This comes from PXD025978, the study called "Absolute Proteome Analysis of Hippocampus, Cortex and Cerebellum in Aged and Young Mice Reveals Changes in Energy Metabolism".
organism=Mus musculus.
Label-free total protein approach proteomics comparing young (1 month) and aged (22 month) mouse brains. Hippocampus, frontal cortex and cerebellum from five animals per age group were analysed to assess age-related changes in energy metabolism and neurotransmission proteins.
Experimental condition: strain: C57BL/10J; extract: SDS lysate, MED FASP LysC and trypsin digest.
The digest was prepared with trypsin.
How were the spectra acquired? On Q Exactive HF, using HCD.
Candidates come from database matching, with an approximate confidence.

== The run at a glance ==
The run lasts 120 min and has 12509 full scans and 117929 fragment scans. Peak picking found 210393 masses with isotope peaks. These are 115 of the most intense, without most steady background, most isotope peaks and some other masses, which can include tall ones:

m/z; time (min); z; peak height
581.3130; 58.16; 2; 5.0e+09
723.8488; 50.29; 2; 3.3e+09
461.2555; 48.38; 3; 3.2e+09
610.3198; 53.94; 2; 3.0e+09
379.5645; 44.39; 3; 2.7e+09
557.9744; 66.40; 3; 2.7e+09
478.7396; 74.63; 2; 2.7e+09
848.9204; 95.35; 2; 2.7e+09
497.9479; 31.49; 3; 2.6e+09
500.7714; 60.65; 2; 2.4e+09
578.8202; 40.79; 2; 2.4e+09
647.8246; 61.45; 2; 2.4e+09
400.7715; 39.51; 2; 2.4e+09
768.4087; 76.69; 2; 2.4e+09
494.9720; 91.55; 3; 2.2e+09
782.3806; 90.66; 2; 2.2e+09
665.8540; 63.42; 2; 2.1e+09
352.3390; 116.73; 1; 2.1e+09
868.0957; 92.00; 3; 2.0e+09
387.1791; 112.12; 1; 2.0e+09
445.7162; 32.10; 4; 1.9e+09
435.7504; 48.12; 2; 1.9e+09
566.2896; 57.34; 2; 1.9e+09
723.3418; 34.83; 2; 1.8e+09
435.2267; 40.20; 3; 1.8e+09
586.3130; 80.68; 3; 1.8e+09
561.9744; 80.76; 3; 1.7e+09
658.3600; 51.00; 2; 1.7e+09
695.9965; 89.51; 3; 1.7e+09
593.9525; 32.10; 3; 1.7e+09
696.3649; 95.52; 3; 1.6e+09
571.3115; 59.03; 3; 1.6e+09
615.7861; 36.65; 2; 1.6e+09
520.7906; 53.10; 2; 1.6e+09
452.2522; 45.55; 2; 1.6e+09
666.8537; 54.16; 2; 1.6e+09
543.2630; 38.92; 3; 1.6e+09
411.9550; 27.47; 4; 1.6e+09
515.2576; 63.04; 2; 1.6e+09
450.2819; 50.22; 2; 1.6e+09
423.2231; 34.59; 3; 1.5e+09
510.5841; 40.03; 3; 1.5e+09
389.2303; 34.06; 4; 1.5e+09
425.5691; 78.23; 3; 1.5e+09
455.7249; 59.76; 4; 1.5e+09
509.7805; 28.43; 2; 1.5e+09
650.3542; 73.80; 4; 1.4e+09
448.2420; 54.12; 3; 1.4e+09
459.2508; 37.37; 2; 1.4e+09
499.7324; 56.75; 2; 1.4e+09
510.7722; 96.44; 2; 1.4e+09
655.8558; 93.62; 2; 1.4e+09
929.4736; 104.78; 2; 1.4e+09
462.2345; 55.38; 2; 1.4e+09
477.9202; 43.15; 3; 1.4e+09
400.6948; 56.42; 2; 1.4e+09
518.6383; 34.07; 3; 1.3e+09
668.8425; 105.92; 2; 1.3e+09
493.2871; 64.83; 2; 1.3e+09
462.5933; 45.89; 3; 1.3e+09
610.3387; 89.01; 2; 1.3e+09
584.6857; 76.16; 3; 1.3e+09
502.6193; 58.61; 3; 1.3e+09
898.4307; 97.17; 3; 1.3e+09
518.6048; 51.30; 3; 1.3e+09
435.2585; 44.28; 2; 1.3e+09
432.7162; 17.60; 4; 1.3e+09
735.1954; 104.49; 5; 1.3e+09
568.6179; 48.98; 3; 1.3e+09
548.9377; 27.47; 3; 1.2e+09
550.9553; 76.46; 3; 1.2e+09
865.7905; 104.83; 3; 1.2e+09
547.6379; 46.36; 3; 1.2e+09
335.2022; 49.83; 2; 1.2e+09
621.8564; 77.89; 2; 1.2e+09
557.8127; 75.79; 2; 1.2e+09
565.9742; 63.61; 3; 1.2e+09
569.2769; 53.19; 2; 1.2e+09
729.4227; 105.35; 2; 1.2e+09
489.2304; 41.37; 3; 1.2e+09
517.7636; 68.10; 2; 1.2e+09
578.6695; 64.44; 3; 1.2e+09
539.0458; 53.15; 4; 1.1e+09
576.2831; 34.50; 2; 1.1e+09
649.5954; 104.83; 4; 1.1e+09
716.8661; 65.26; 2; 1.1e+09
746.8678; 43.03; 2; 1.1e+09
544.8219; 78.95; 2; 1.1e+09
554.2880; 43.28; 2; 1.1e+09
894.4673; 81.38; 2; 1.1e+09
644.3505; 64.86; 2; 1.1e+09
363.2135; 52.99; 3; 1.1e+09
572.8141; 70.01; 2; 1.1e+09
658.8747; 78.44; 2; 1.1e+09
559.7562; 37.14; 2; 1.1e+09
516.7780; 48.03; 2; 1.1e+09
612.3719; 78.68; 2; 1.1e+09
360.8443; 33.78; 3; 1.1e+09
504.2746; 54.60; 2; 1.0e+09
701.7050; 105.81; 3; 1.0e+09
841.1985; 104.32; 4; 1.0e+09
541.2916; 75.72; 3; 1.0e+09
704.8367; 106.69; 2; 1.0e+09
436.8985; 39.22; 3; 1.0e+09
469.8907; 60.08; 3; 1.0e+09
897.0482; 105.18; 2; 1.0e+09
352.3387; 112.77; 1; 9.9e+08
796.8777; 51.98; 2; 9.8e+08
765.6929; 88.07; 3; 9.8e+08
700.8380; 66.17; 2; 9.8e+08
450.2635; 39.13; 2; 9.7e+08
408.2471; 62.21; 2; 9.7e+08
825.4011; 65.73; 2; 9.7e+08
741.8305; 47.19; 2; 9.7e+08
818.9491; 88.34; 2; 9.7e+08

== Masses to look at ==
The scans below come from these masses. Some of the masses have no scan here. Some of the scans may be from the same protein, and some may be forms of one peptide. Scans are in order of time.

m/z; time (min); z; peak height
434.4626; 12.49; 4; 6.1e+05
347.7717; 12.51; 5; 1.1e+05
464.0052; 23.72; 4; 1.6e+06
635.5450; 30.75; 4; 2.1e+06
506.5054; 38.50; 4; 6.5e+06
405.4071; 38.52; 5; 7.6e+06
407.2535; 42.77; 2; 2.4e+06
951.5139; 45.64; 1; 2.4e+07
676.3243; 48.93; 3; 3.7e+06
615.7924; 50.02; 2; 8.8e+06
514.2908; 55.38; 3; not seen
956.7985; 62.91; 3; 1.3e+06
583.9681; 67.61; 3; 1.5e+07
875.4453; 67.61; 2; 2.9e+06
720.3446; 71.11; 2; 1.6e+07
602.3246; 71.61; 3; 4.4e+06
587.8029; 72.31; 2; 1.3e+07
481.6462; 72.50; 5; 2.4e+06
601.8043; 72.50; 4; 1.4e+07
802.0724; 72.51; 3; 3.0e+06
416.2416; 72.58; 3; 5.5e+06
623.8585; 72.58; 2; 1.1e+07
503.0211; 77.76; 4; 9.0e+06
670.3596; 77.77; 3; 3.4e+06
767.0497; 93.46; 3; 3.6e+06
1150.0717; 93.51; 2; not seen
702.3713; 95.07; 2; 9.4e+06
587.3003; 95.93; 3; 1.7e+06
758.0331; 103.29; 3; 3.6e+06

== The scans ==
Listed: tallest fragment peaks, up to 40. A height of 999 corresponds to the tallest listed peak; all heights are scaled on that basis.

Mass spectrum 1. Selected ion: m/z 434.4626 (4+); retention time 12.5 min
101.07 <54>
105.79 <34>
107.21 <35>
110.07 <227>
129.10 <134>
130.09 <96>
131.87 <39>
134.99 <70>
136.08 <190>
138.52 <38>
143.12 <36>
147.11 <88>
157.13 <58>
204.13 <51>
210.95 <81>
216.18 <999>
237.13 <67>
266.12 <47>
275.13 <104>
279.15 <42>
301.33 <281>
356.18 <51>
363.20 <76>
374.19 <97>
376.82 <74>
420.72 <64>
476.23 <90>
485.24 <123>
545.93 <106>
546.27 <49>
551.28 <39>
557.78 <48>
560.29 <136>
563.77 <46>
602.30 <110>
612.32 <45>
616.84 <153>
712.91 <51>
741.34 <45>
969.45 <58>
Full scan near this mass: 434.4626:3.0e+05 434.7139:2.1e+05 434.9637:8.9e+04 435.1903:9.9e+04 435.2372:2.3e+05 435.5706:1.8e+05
Proposed sequence: VHHQTYEDIDRHGK
ID confidence: 99%
Could also be: none found
Peaks accounted for:
ion	m/z
Imm-Q	101.07
Imm-H	110.07
y1-H2O	129.10
y1-NH3	130.09
Imm-Y	136.08
y1	147.11
y2	204.13
b2	237.13
b3-H2O	356.18
y6++	363.20
b3	374.19
y7++	420.72
y8-H2O++	476.23
y8++	485.24
y13+++	545.93
y5	612.32
y12-NH3++	741.34

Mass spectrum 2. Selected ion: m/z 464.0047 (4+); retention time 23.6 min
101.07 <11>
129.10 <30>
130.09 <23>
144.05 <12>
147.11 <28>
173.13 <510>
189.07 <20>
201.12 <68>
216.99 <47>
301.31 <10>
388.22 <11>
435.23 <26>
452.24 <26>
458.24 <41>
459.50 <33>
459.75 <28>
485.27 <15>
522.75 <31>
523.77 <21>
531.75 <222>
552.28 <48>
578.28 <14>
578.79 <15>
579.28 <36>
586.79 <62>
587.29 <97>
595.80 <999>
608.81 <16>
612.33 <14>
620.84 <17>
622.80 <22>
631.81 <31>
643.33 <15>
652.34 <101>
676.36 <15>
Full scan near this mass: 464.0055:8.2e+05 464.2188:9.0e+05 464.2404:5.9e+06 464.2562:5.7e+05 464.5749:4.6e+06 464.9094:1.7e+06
Proposed sequence: QTAVRGLRTQEQPPGSK
ID confidence: 80%
Could also be: anything else, 20%
Peaks accounted for:
ion	m/z
a1	101.07
y1-H2O	129.10
y1-NH3	130.09
y1	147.11
y4	388.22
precursor-H2O++++	459.50
precursor-NH3++++	459.75
y5	485.27
b11-NH3++	612.33
b11++	620.84
b12-NH3++	676.36

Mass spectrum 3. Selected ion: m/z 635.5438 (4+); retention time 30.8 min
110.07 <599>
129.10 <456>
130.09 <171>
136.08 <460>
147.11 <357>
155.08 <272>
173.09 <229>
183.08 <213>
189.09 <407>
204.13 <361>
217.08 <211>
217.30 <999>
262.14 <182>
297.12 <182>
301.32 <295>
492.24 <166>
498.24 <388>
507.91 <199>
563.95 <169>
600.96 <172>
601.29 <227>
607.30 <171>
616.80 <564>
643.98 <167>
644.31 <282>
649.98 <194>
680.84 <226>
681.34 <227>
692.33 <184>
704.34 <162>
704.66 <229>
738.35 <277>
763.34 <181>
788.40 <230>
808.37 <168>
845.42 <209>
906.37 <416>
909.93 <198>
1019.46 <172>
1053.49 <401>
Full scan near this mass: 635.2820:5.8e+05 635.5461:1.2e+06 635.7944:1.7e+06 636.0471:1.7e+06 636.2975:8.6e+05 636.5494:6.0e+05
Proposed sequence: NRPGLSYHYAHSHLAEEEGEDK
ID confidence: 90%
Could also be: EANNYEETLDKPTSRTENQDGK, 5%
Peaks accounted for (best match):
ion	m/z
Imm-H	110.07
y1-H2O	129.10
y1-NH3	130.09
Imm-Y	136.08
y1	147.11
y2	262.14
b12++	692.33
b7	788.40
y8	906.37
y9	1019.46

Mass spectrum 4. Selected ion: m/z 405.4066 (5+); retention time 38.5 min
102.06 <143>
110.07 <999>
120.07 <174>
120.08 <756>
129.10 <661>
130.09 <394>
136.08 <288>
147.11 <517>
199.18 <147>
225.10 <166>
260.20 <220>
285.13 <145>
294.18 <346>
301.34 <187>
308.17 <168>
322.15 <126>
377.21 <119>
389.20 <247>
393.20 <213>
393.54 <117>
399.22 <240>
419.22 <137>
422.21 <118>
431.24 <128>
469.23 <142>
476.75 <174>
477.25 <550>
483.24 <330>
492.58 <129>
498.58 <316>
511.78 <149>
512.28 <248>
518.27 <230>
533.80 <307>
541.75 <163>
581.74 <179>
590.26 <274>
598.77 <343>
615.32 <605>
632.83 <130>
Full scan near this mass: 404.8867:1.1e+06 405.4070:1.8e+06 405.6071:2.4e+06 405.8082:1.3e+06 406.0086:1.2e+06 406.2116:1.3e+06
Proposed sequence: VNNHFFHRENLPSHFK
ID confidence: 90%
Could also be: none found
Peaks accounted for:
ion	m/z
Imm-E	102.06
Imm-H	110.07
Imm-F	120.08
y1-H2O	129.10
y1-NH3	130.09
y1	147.11
int. SH	225.10
int. HF	285.13
y2	294.18
y5++	308.17
int. PSH	322.15
y3	431.24
y4	518.27
y5	615.32
y10++	632.83

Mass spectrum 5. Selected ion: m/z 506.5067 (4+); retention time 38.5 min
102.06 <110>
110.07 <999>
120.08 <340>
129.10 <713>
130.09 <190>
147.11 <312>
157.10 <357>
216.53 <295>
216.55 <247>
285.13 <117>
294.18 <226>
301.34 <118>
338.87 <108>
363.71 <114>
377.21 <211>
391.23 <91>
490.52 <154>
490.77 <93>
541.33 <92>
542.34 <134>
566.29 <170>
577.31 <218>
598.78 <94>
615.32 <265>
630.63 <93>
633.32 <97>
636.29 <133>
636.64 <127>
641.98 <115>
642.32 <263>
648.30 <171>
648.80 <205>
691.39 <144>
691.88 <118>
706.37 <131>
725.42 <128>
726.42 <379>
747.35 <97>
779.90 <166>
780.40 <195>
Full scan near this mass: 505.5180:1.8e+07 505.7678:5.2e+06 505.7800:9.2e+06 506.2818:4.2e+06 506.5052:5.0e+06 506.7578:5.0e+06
Same neutral mass as scan 4, in a different charge state and at about the same time. Shared peaks include scan 4's y1, y2 and y5.
Proposed sequence: VNNHFFHRENLPSHFK
ID confidence: 90%
Could also be: none found
Peaks accounted for:
ion	m/z
Imm-E	102.06
Imm-H	110.07
Imm-F	120.08
y1-H2O	129.10
y1-NH3	130.09
y1	147.11
y2	294.18
y5	615.32
y15+++	641.98
b10++	648.30
b10++ M+1	648.80
y11++	706.37
y12++	779.90
y12++ M+1	780.40

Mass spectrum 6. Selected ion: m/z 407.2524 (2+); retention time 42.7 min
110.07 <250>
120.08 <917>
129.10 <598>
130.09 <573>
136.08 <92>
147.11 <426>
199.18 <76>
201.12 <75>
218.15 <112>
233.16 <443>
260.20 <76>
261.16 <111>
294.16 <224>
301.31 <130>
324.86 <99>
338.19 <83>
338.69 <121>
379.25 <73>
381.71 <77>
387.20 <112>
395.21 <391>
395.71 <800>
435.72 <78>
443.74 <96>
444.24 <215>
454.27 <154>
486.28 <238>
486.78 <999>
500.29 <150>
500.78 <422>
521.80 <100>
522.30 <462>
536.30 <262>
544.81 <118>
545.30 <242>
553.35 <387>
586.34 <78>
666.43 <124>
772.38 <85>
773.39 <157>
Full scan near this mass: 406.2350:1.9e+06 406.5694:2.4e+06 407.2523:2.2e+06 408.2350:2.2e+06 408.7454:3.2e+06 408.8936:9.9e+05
Proposed sequence: FLVGHLK
ID confidence: 99%
Could also be: none found
Peaks accounted for:
ion	m/z
Imm-H	110.07
Imm-F	120.08
y1-H2O	129.10
y1-NH3	130.09
y1	147.11
a2	233.16
y2	260.20
b2	261.16
int. VGH	294.16
y3-H2O	379.25
y4	454.27
b5-H2O	536.30
y5	553.35
y6	666.43

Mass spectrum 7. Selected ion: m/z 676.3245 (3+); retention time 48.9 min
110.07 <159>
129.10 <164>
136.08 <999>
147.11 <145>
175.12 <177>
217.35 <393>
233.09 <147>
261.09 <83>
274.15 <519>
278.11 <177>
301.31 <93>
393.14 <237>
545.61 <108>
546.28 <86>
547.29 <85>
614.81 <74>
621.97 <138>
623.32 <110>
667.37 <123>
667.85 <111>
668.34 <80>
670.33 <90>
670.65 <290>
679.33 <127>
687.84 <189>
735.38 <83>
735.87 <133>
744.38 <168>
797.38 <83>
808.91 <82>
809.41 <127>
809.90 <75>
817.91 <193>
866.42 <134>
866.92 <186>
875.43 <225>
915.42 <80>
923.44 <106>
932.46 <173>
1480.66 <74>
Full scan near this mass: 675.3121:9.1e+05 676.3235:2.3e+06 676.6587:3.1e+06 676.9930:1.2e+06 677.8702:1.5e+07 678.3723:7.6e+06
Proposed sequence: YNDFIEANRIEDSRER
ID confidence: 99%
Could also be: none found
Peaks accounted for:
ion	m/z
Imm-Y	136.08
y1	175.12
b2-NH3	261.09
y4++	274.15
b2	278.11
b3	393.14
y13+++	545.61
y4	547.29
y10-NH3++	614.81
y15+++	621.97
y10++	623.32
precursor-H2O+++	670.33
precursor-NH3+++	670.65
y11-NH3++	679.33
y11++	687.84
y12-H2O++	735.38
y12-NH3++	735.87
y12++	744.38
y13-H2O++	808.91
y13-NH3++	809.41
y13++	817.91
y14-H2O++	866.42
y14-NH3++	866.92
y14++	875.43
y15-H2O++	923.44
y15++	932.46
b12	1480.66

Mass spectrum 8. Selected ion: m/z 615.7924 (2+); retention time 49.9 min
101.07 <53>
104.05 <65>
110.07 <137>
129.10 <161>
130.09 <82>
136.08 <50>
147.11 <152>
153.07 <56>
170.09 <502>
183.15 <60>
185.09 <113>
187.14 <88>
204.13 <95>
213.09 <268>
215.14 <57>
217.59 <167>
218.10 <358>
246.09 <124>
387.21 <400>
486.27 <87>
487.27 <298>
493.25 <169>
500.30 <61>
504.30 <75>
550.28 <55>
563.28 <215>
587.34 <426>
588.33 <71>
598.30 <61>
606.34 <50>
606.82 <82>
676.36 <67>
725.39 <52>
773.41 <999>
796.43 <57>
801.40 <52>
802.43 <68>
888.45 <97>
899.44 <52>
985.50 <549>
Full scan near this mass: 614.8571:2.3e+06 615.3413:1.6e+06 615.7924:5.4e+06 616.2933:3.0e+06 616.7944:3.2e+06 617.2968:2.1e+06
Proposed sequence: NMPDPITARES
ID confidence: 99%
Could also be: none found
Peaks accounted for:
ion	m/z
Imm-M	104.05
int. PD-CO	185.09
int. IT-CO	187.14
int. PD	213.09
int. IT	215.14
a2	218.10
b2	246.09
y7++	387.21
y9++	493.25
y5	563.28
y6	676.36
y7	773.41
y8	888.45
y9	985.50

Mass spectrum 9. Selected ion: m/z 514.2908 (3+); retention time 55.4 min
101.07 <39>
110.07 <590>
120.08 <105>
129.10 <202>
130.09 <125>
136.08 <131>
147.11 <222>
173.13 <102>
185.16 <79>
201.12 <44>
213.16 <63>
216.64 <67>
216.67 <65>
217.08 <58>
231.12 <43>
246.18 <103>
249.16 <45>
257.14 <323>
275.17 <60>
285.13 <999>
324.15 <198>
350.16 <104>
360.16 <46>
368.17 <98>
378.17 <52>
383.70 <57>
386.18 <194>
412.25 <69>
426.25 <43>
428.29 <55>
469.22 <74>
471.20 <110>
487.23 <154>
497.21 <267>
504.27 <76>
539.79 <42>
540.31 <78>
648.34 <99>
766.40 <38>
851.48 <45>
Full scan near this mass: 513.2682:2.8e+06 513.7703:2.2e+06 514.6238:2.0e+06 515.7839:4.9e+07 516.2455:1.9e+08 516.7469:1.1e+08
Proposed sequence: LVRLMTHLDTDVK
ID confidence: 90%
Could also be: none found
Peaks accounted for:
ion	m/z
Imm-H	110.07
y1-H2O	129.10
y1-NH3	130.09
y1	147.11
a2	185.16
b2	213.16
y2	246.18
b7++	426.25
b9++	540.31
b11++	648.34
b7	851.48

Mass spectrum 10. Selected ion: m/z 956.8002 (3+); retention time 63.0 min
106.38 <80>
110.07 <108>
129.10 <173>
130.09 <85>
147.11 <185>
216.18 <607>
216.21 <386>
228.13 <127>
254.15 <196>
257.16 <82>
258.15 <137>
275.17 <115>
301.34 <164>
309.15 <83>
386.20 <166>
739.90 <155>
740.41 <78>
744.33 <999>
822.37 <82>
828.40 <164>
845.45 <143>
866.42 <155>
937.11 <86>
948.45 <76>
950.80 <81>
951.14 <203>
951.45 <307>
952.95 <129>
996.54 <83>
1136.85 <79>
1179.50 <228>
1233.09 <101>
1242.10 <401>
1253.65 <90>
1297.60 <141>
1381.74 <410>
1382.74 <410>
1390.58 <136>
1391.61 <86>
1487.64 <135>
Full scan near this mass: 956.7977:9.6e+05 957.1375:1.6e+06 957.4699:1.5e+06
Proposed sequence: ASINPVTGRVEEKPPNPMEGMTEEQK
ID confidence: 90%
Could also be: none found
Peaks accounted for:
ion	m/z
y1-H2O	129.10
y1-NH3	130.09
y1	147.11
int. IN	228.13
b3-H2O	254.15
y2-H2O	257.16
y2-NH3	258.15
y2	275.17
int. PPN	309.15
b4	386.20
b14++	739.90
b8	740.41
y13++	744.33
y7	822.37
b16++	845.45
y23+++	866.42
precursor-H2O+++	950.80
precursor-H2O+++ M+1	951.14
y10	1179.50
b23++	1233.09
y22++	1242.10
b12	1253.65
b24++	1297.60
b13	1381.74
b13 M+1	1382.74
y12	1390.58
y13	1487.64

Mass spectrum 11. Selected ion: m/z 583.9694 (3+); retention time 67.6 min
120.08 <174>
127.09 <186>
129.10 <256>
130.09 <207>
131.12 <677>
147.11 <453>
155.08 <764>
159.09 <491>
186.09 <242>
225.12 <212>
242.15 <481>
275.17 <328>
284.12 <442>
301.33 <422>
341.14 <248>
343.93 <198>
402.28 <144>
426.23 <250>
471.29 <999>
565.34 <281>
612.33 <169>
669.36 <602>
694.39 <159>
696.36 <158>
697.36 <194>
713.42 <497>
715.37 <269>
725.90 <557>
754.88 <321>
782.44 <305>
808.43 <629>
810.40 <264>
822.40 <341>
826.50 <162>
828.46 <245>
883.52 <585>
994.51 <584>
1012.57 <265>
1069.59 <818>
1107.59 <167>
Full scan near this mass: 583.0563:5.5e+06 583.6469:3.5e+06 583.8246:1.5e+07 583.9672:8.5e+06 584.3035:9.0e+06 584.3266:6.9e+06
Proposed sequence: LQANTDLWNEYRVK
ID confidence: 99%
Could also be: none found
Peaks accounted for:
ion	m/z
y1-H2O	129.10
y1-NH3	130.09
y1	147.11
Imm-W	159.09
b2-NH3	225.12
b2	242.15
y3	402.28
y4	565.34
y5	694.39
y12++	754.88
y6	808.43
y13-NH3++	810.40
y7	994.51
y8	1107.59

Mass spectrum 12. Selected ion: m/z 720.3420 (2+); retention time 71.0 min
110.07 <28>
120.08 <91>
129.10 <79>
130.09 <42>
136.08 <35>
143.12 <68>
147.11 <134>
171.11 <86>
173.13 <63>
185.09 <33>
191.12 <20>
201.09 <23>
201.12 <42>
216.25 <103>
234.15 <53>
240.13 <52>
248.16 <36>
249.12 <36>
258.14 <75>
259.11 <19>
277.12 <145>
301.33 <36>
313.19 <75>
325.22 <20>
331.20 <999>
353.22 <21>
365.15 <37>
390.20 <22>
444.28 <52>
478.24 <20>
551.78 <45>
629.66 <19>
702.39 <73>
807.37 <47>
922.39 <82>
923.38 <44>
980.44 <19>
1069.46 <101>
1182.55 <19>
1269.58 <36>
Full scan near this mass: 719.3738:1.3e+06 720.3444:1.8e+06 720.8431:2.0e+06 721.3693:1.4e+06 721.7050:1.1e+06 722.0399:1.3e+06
Proposed sequence: VASLFDSNQICDK
ID confidence: 99%
Could also be: none found
Peaks accounted for:
ion	m/z
Imm-F	120.08
y1-H2O	129.10
y1-NH3	130.09
a2	143.12
y1	147.11
b2	171.11
b3-H2O	240.13
b3	258.14
b4-H2O	353.22
y3	365.15
y4	478.24
y7	807.37
y8	922.39
y9	1069.46
y10	1182.55
y11	1269.58

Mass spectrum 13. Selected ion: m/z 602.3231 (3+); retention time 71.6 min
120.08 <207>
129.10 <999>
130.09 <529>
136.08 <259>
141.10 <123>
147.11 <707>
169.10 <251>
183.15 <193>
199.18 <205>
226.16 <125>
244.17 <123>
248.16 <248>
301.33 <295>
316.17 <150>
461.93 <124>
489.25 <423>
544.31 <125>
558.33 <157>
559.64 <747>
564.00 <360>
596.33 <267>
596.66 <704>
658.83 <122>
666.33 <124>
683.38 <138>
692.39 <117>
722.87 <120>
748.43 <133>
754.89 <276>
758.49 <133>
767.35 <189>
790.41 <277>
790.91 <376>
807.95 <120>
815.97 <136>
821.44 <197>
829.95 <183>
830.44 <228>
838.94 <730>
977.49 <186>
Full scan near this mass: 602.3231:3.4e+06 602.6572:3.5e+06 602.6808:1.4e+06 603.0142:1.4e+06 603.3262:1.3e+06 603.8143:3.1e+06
Proposed sequence: KPAFMDEEVQRILTK
ID confidence: 99%
Could also be: none found
Peaks accounted for:
ion	m/z
Imm-F	120.08
y1-H2O	129.10
y1-NH3	130.09
y1	147.11
b2	226.16
y2	248.16
int. PAF	316.17
y9++	558.33
precursor-H2O+++	596.33
b11++	666.33
b12++	722.87
y12++	754.89
y6	758.49
y13++	790.41
y13++ M+1	790.91
b14++	829.95
y14-NH3++	830.44
y14++	838.94

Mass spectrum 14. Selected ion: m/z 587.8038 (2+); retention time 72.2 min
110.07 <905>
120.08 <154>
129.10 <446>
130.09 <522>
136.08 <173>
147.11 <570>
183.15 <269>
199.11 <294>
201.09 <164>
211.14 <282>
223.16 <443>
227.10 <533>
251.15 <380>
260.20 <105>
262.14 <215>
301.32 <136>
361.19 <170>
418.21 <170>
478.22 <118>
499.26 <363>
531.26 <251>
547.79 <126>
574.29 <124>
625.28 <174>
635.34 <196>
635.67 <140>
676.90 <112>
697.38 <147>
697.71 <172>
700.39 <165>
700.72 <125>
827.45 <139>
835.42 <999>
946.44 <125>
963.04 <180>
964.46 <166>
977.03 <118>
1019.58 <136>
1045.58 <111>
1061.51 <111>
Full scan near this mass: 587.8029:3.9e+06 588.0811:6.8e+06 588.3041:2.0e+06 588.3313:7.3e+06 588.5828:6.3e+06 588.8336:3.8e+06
Proposed sequence: LPEPLFTDDK
ID confidence: 99%
Could also be: none found
Peaks accounted for:
ion	m/z
Imm-F	120.08
y1-H2O	129.10
y1-NH3	130.09
y1	147.11
a2	183.15
int. PE-CO	199.11
b2	211.14
int. PE	227.10
y2	262.14
y7++	418.21
y4	478.22
y9++	531.26
int. PLFTD	574.29
y5	625.28
b6	697.38
y7	835.42
y8-H2O	946.44
y8	964.46
y9	1061.51

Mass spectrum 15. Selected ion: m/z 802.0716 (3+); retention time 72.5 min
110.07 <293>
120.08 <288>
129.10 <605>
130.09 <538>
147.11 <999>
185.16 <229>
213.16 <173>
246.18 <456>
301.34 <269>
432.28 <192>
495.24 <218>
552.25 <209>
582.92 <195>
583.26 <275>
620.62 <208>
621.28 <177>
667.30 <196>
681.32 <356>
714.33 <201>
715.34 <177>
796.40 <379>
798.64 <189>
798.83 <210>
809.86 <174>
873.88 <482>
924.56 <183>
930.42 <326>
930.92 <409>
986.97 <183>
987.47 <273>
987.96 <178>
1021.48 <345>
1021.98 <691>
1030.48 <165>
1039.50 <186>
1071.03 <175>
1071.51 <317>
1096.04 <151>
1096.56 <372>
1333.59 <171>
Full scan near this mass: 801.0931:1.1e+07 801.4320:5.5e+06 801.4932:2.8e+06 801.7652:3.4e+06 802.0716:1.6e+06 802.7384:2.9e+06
Proposed sequence: FTDRGHFQNTEFHELISVVK
ID confidence: 99%
Could also be: none found
Peaks accounted for:
ion	m/z
Imm-H	110.07
Imm-F	120.08
y1-H2O	129.10
y1-NH3	130.09
y1	147.11
y2	246.18
y4	432.28
b8++	495.24
b9++	552.25
b11++	667.30
b6	714.33
precursor-NH3+++	796.40
b14++	873.88
b15++	930.42
b15++ M+1	930.92
b16++	986.97
b16++ M+1	987.47
b17-H2O++	1021.48
b17-H2O++ M+1	1021.98
b17++	1030.48
b18-NH3++	1071.51
b11	1333.59

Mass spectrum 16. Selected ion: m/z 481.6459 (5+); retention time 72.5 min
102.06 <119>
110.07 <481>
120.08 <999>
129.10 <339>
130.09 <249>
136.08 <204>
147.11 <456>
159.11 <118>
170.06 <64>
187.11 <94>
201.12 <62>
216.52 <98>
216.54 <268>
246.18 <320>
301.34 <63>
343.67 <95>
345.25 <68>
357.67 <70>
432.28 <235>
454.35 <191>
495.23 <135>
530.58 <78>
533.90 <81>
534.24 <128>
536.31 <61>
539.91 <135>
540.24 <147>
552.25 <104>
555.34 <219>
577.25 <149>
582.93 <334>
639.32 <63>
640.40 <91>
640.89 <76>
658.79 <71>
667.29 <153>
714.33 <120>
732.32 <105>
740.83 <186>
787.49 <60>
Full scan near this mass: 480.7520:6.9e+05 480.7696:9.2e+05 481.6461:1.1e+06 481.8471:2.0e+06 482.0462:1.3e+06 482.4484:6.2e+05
Same neutral mass as scan 15, at another charge and at about the same time. Recurring here: that scan's b6, b8++, b9++, b11++, y1, y2 and y4.
Proposed sequence: FTDRGHFQNTEFHELISVVK
ID confidence: 99%
Could also be: none found
Peaks accounted for:
ion	m/z
Imm-E	102.06
Imm-H	110.07
Imm-F	120.08
y1-H2O	129.10
y1-NH3	130.09
y1	147.11
int. SV-CO	159.11
int. SV	187.11
int. IS	201.12
y2	246.18
y3	345.25
b6++	357.67
y4	432.28
b8++	495.23
y9++	536.31
b13+++	539.91
b13+++ M+1	540.24
b9++	552.25
b14+++	582.93
b11-NH3++	658.79
b11++	667.29
b6	714.33
b12-NH3++	732.32
b12++	740.83
y7	787.49

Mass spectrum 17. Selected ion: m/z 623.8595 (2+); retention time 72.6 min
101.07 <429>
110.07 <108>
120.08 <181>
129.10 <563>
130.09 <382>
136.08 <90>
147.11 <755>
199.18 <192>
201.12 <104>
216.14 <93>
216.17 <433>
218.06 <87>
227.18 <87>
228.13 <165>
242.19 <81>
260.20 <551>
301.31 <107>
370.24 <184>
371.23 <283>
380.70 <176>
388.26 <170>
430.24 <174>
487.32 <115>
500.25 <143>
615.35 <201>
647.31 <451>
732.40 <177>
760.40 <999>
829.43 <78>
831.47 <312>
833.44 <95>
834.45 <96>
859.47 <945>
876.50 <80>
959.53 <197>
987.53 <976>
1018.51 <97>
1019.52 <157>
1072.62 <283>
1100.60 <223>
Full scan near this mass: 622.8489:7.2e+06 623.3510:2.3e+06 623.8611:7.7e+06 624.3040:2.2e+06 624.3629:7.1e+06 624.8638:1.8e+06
Proposed sequence: RDVEFLVQLK
ID confidence: 99%
Could also be: none found
Peaks accounted for:
ion	m/z
Imm-Q	101.07
Imm-F	120.08
y1-H2O	129.10
y1-NH3	130.09
y1	147.11
int. VQ	228.13
y2-H2O	242.19
y2	260.20
y3-H2O	370.24
y3-NH3	371.23
b6++	380.70
y3	388.26
b7++	430.24
y4	487.32
b4	500.25
precursor-NH3++	615.35
b5	647.31
a6	732.40
b6	760.40
a7	831.47
b7	859.47
a8	959.53
b8	987.53
a9	1072.62
b9	1100.60

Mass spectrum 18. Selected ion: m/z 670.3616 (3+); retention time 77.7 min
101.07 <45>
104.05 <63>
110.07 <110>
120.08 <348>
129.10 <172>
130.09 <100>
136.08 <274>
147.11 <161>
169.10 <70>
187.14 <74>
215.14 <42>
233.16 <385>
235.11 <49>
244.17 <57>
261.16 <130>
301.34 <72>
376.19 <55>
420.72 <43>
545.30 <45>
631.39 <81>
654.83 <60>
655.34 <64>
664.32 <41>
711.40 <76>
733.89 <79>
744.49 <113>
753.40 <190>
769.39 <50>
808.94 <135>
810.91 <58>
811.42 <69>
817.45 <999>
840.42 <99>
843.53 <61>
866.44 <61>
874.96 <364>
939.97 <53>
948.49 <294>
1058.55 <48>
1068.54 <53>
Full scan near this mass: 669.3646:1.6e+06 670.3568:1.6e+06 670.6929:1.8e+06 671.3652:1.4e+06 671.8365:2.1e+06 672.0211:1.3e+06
Proposed sequence: IFDPDRYQMVISRLQK
ID confidence: 99%
Could also be: none found
Peaks accounted for:
ion	m/z
Imm-Q	101.07
Imm-M	104.05
Imm-F	120.08
y1-H2O	129.10
y1-NH3	130.09
Imm-Y	136.08
y1	147.11
a2	233.16
b2	261.16
b3	376.19
y13+++	545.30
y5	631.39
y11++	711.40
y13-NH3++	808.94
b13++	811.42
y13++	817.45
y7	843.53
y14-NH3++	866.44
y14++	874.96
y15-NH3++	939.97
y15++	948.49

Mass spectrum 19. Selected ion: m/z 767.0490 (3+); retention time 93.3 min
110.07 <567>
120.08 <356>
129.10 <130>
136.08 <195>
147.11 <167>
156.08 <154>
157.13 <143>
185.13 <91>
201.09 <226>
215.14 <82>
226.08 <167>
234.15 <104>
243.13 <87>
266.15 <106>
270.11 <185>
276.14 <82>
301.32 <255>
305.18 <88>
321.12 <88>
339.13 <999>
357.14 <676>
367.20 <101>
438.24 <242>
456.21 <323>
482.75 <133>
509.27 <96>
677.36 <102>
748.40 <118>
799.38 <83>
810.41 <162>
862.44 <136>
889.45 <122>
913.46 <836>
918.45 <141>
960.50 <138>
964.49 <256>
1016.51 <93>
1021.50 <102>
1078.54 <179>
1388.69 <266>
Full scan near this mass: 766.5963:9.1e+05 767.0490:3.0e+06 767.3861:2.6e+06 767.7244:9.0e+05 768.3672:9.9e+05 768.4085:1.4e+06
Proposed sequence: [Acetyl]-ASSSVPPATAPAAAGGPGPGFGFASK
ID confidence: 90%
Could also be: none found
Peaks accounted for:
ion	m/z
Imm-F	120.08
y1-H2O	129.10
y1	147.11
b2	201.09
y2	234.15
int. PPA	266.15
b3-H2O	270.11
int. GFA	276.14
y3	305.18
b4-H2O	357.14
int. PPAT	367.20
int. PPATA	438.24
b5-H2O	456.21
y10++	482.75
y5	509.27
y8	810.41
y21++	913.46
y10	964.49
y11	1021.50
y12	1078.54
y16	1388.69

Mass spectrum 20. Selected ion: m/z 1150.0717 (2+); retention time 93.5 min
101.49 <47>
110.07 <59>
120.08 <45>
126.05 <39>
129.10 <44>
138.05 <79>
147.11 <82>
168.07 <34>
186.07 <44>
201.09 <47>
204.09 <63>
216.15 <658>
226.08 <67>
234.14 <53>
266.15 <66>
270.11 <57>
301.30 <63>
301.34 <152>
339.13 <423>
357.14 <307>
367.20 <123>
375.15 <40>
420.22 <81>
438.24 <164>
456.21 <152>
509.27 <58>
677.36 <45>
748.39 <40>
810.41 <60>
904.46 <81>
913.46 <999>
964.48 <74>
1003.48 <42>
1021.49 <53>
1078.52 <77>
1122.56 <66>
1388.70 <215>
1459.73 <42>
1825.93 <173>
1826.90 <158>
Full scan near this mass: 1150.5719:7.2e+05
Same neutral mass as scan 19, in a different charge state and at about the same time. The peaks in common include that scan's y1, y2, y5, y8, y10, y12, y16 and y21++.
Proposed sequence: [Acetyl]-ASSSVPPATAPAAAGGPGPGFGFASK
ID confidence: 90%
Could also be: none found
Peaks accounted for:
ion	m/z
Imm-F	120.08
y1-H2O	129.10
y1	147.11
b2	201.09
y2	234.14
int. PPA	266.15
b3-H2O	270.11
b4-H2O	357.14
int. PPAT	367.20
b4	375.15
int. PPATA	438.24
b5-H2O	456.21
y5	509.27
y8	810.41
y21-H2O++	904.46
y21++	913.46
y10	964.48
y11-H2O	1003.48
y12	1078.52
y16	1388.70
y17	1459.73
y21	1825.93

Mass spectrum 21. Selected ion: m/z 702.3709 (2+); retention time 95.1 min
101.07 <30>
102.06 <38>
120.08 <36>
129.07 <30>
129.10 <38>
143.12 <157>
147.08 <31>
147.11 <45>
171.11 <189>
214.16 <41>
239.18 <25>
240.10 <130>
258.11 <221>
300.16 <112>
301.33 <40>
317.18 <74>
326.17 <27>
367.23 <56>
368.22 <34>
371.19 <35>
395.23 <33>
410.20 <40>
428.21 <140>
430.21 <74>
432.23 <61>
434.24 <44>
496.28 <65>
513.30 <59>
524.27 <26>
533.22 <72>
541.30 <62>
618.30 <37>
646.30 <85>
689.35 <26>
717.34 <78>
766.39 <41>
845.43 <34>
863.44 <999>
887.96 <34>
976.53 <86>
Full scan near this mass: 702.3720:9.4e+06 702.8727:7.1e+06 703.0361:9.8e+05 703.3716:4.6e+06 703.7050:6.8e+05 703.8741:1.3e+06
Proposed sequence: GLEQIPGFQCLAK
ID confidence: 99%
Could also be: none found
Peaks accounted for:
ion	m/z
Imm-Q	101.07
Imm-E	102.06
Imm-F	120.08
y1-H2O	129.10
a2	143.12
y1	147.11
b2	171.11
int. EQ-H2O	240.10
int. EQ	258.11
b3	300.16
int. LEQ	371.19
b4-H2O	410.20
b4	428.21
int. PGFQ	430.21
y8++	432.23
y4	434.24
a5	513.30
b5-NH3	524.27
int. PGFQC	533.22
b5	541.30
int. PGFQCL	646.30
y7	766.39
y8	863.44
y9	976.53

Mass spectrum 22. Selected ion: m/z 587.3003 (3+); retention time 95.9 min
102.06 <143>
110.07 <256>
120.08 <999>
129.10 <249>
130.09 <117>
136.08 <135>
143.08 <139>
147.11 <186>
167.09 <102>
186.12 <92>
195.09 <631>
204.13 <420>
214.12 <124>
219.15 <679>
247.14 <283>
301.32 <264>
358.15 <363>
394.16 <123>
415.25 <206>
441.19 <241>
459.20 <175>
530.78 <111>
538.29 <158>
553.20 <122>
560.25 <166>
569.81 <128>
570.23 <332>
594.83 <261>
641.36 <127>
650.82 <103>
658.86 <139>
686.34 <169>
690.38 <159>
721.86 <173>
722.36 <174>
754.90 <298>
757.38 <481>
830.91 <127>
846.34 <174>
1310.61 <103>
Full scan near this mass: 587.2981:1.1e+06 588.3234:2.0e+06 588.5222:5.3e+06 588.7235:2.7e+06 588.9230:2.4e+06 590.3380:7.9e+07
Proposed sequence: VFAAAAFERICTFEGK
ID confidence: 99%
Could also be: none found
Peaks accounted for:
ion	m/z
Imm-E	102.06
Imm-F	120.08
y1-H2O	129.10
y1-NH3	130.09
int. AA	143.08
y1	147.11
y3++	167.09
y2-H2O	186.12
y2	204.13
int. AAA	214.12
a2	219.15
b2	247.14
y11++	650.82
y12++	686.34
y13++	721.86
y13++ M+1	722.36
y14++	757.38
y15++	830.91

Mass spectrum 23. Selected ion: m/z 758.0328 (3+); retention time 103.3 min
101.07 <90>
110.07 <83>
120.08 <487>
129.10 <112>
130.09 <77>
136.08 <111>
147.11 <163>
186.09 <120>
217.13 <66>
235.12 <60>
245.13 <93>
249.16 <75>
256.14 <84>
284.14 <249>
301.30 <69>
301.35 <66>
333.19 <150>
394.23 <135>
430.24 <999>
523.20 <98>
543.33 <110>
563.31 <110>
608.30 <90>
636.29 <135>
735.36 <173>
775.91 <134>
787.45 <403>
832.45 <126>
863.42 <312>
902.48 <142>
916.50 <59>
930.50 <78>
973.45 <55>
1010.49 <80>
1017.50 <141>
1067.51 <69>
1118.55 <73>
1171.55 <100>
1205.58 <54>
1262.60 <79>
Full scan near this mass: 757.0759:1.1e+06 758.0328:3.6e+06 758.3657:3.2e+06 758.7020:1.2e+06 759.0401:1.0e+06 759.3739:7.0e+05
Proposed sequence: ANCPHIVQFGSTDDPFLPWK
ID confidence: 99%
Could also be: none found
Peaks accounted for:
ion	m/z
Imm-Q	101.07
Imm-H	110.07
Imm-F	120.08
y1-H2O	129.10
y1-NH3	130.09
y1	147.11
b2	186.09
int. PF-CO	217.13
int. PH	235.12
int. PF	245.13
int. PW-CO	256.14
int. PW	284.14
y2	333.19
y6++	394.23
y3	430.24
b5	523.20
y4	543.33
a6	608.30
b6	636.29
b7	735.36
y6	787.45
b8	863.42
y7	902.48
b9	1010.49
y8	1017.50
b10	1067.51
y9	1118.55
y10	1205.58
y11	1262.60

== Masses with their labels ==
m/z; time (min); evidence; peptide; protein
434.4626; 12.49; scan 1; VHHQTYEDIDRHGK; Mrps22
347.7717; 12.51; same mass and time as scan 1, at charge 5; VHHQTYEDIDRHGK; Mrps22
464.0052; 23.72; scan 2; QTAVRGLRTQEQPPGSK (uncertain); Arhgap23, if the peptide is right
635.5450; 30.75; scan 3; NRPGLSYHYAHSHLAEEEGEDK; Dpf2
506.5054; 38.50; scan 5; VNNHFFHRENLPSHFK; Pip4k2c
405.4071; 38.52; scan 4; VNNHFFHRENLPSHFK; Pip4k2c
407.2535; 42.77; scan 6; FLVGHLK; Arhgap23
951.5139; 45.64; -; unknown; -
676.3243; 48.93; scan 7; YNDFIEANRIEDSRER; Arhgap23
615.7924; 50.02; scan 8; NMPDPITARES; Rbbp9
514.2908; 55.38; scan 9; LVRLMTHLDTDVK; Ric8a
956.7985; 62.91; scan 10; ASINPVTGRVEEKPPNPMEGMTEEQK; Ric8a
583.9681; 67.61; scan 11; LQANTDLWNEYRVK; Epm2aip1
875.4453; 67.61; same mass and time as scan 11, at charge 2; LQANTDLWNEYRVK; Epm2aip1
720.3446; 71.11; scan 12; VASLFDSNQICDK; Epm2aip1
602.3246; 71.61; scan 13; KPAFMDEEVQRILTK; Mrps22
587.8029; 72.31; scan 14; LPEPLFTDDK; Arhgap23
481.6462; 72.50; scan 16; FTDRGHFQNTEFHELISVVK; Rbbp9
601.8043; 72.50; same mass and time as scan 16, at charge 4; FTDRGHFQNTEFHELISVVK; Rbbp9
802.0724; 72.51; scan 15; FTDRGHFQNTEFHELISVVK; Rbbp9
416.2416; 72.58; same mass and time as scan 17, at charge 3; RDVEFLVQLK; Pip4k2c
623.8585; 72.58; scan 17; RDVEFLVQLK; Pip4k2c
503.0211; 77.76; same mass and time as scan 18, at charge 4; IFDPDRYQMVISRLQK; Epm2aip1
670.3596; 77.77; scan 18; IFDPDRYQMVISRLQK; Epm2aip1
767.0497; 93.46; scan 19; [Acetyl]-ASSSVPPATAPAAAGGPGPGFGFASK; Pip4k2c
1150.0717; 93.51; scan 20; [Acetyl]-ASSSVPPATAPAAAGGPGPGFGFASK; Pip4k2c
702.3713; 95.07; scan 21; GLEQIPGFQCLAK; Rbbp9
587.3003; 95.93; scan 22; VFAAAAFERICTFEGK; Epm2aip1
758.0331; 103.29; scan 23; ANCPHIVQFGSTDDPFLPWK; Rbbp9

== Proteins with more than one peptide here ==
- Scans 1 and 13: 2 peptides of Small ribosomal subunit protein mS22 (Mrps22, Q9CXW2). These scans cover residues 66-80 and 244-257 of its 359 residues.
- Scans 4, 5, 17, 19 and 20: 3 peptides of Phosphatidylinositol 5-phosphate 4-kinase type-2 gamma (Pip4k2c, Q91XU3). These scans cover residues 2-27, 84-99 and 268-277 of its 421 residues.
- Scans 6, 7 and 14: 3 peptides of Rho GTPase-activating protein 23 (Arhgap23, Q69ZH9). These scans cover residues 984-1009 and 1030-1036 of its 1483 residues. Scan 2 may belong here too.
- Scans 8, 15, 16, 21 and 23: 4 peptides of Serine hydrolase RBBP9 (Rbbp9, O88851). These scans cover residues 30-53, 125-144 and 160-179 of its 186 residues.
- Scans 9 and 10: 2 peptides of Chaperone Ric-8A (Ric8a, Q3TIR3). These scans cover residues 376-388 and 450-475 of its 530 residues.
- Scans 11, 12, 18 and 22: 4 peptides of EPM2A-interacting protein 1 (Epm2aip1, Q8VEH5). These scans cover residues 404-419, 455-470, 511-524 and 548-560 of its 606 residues.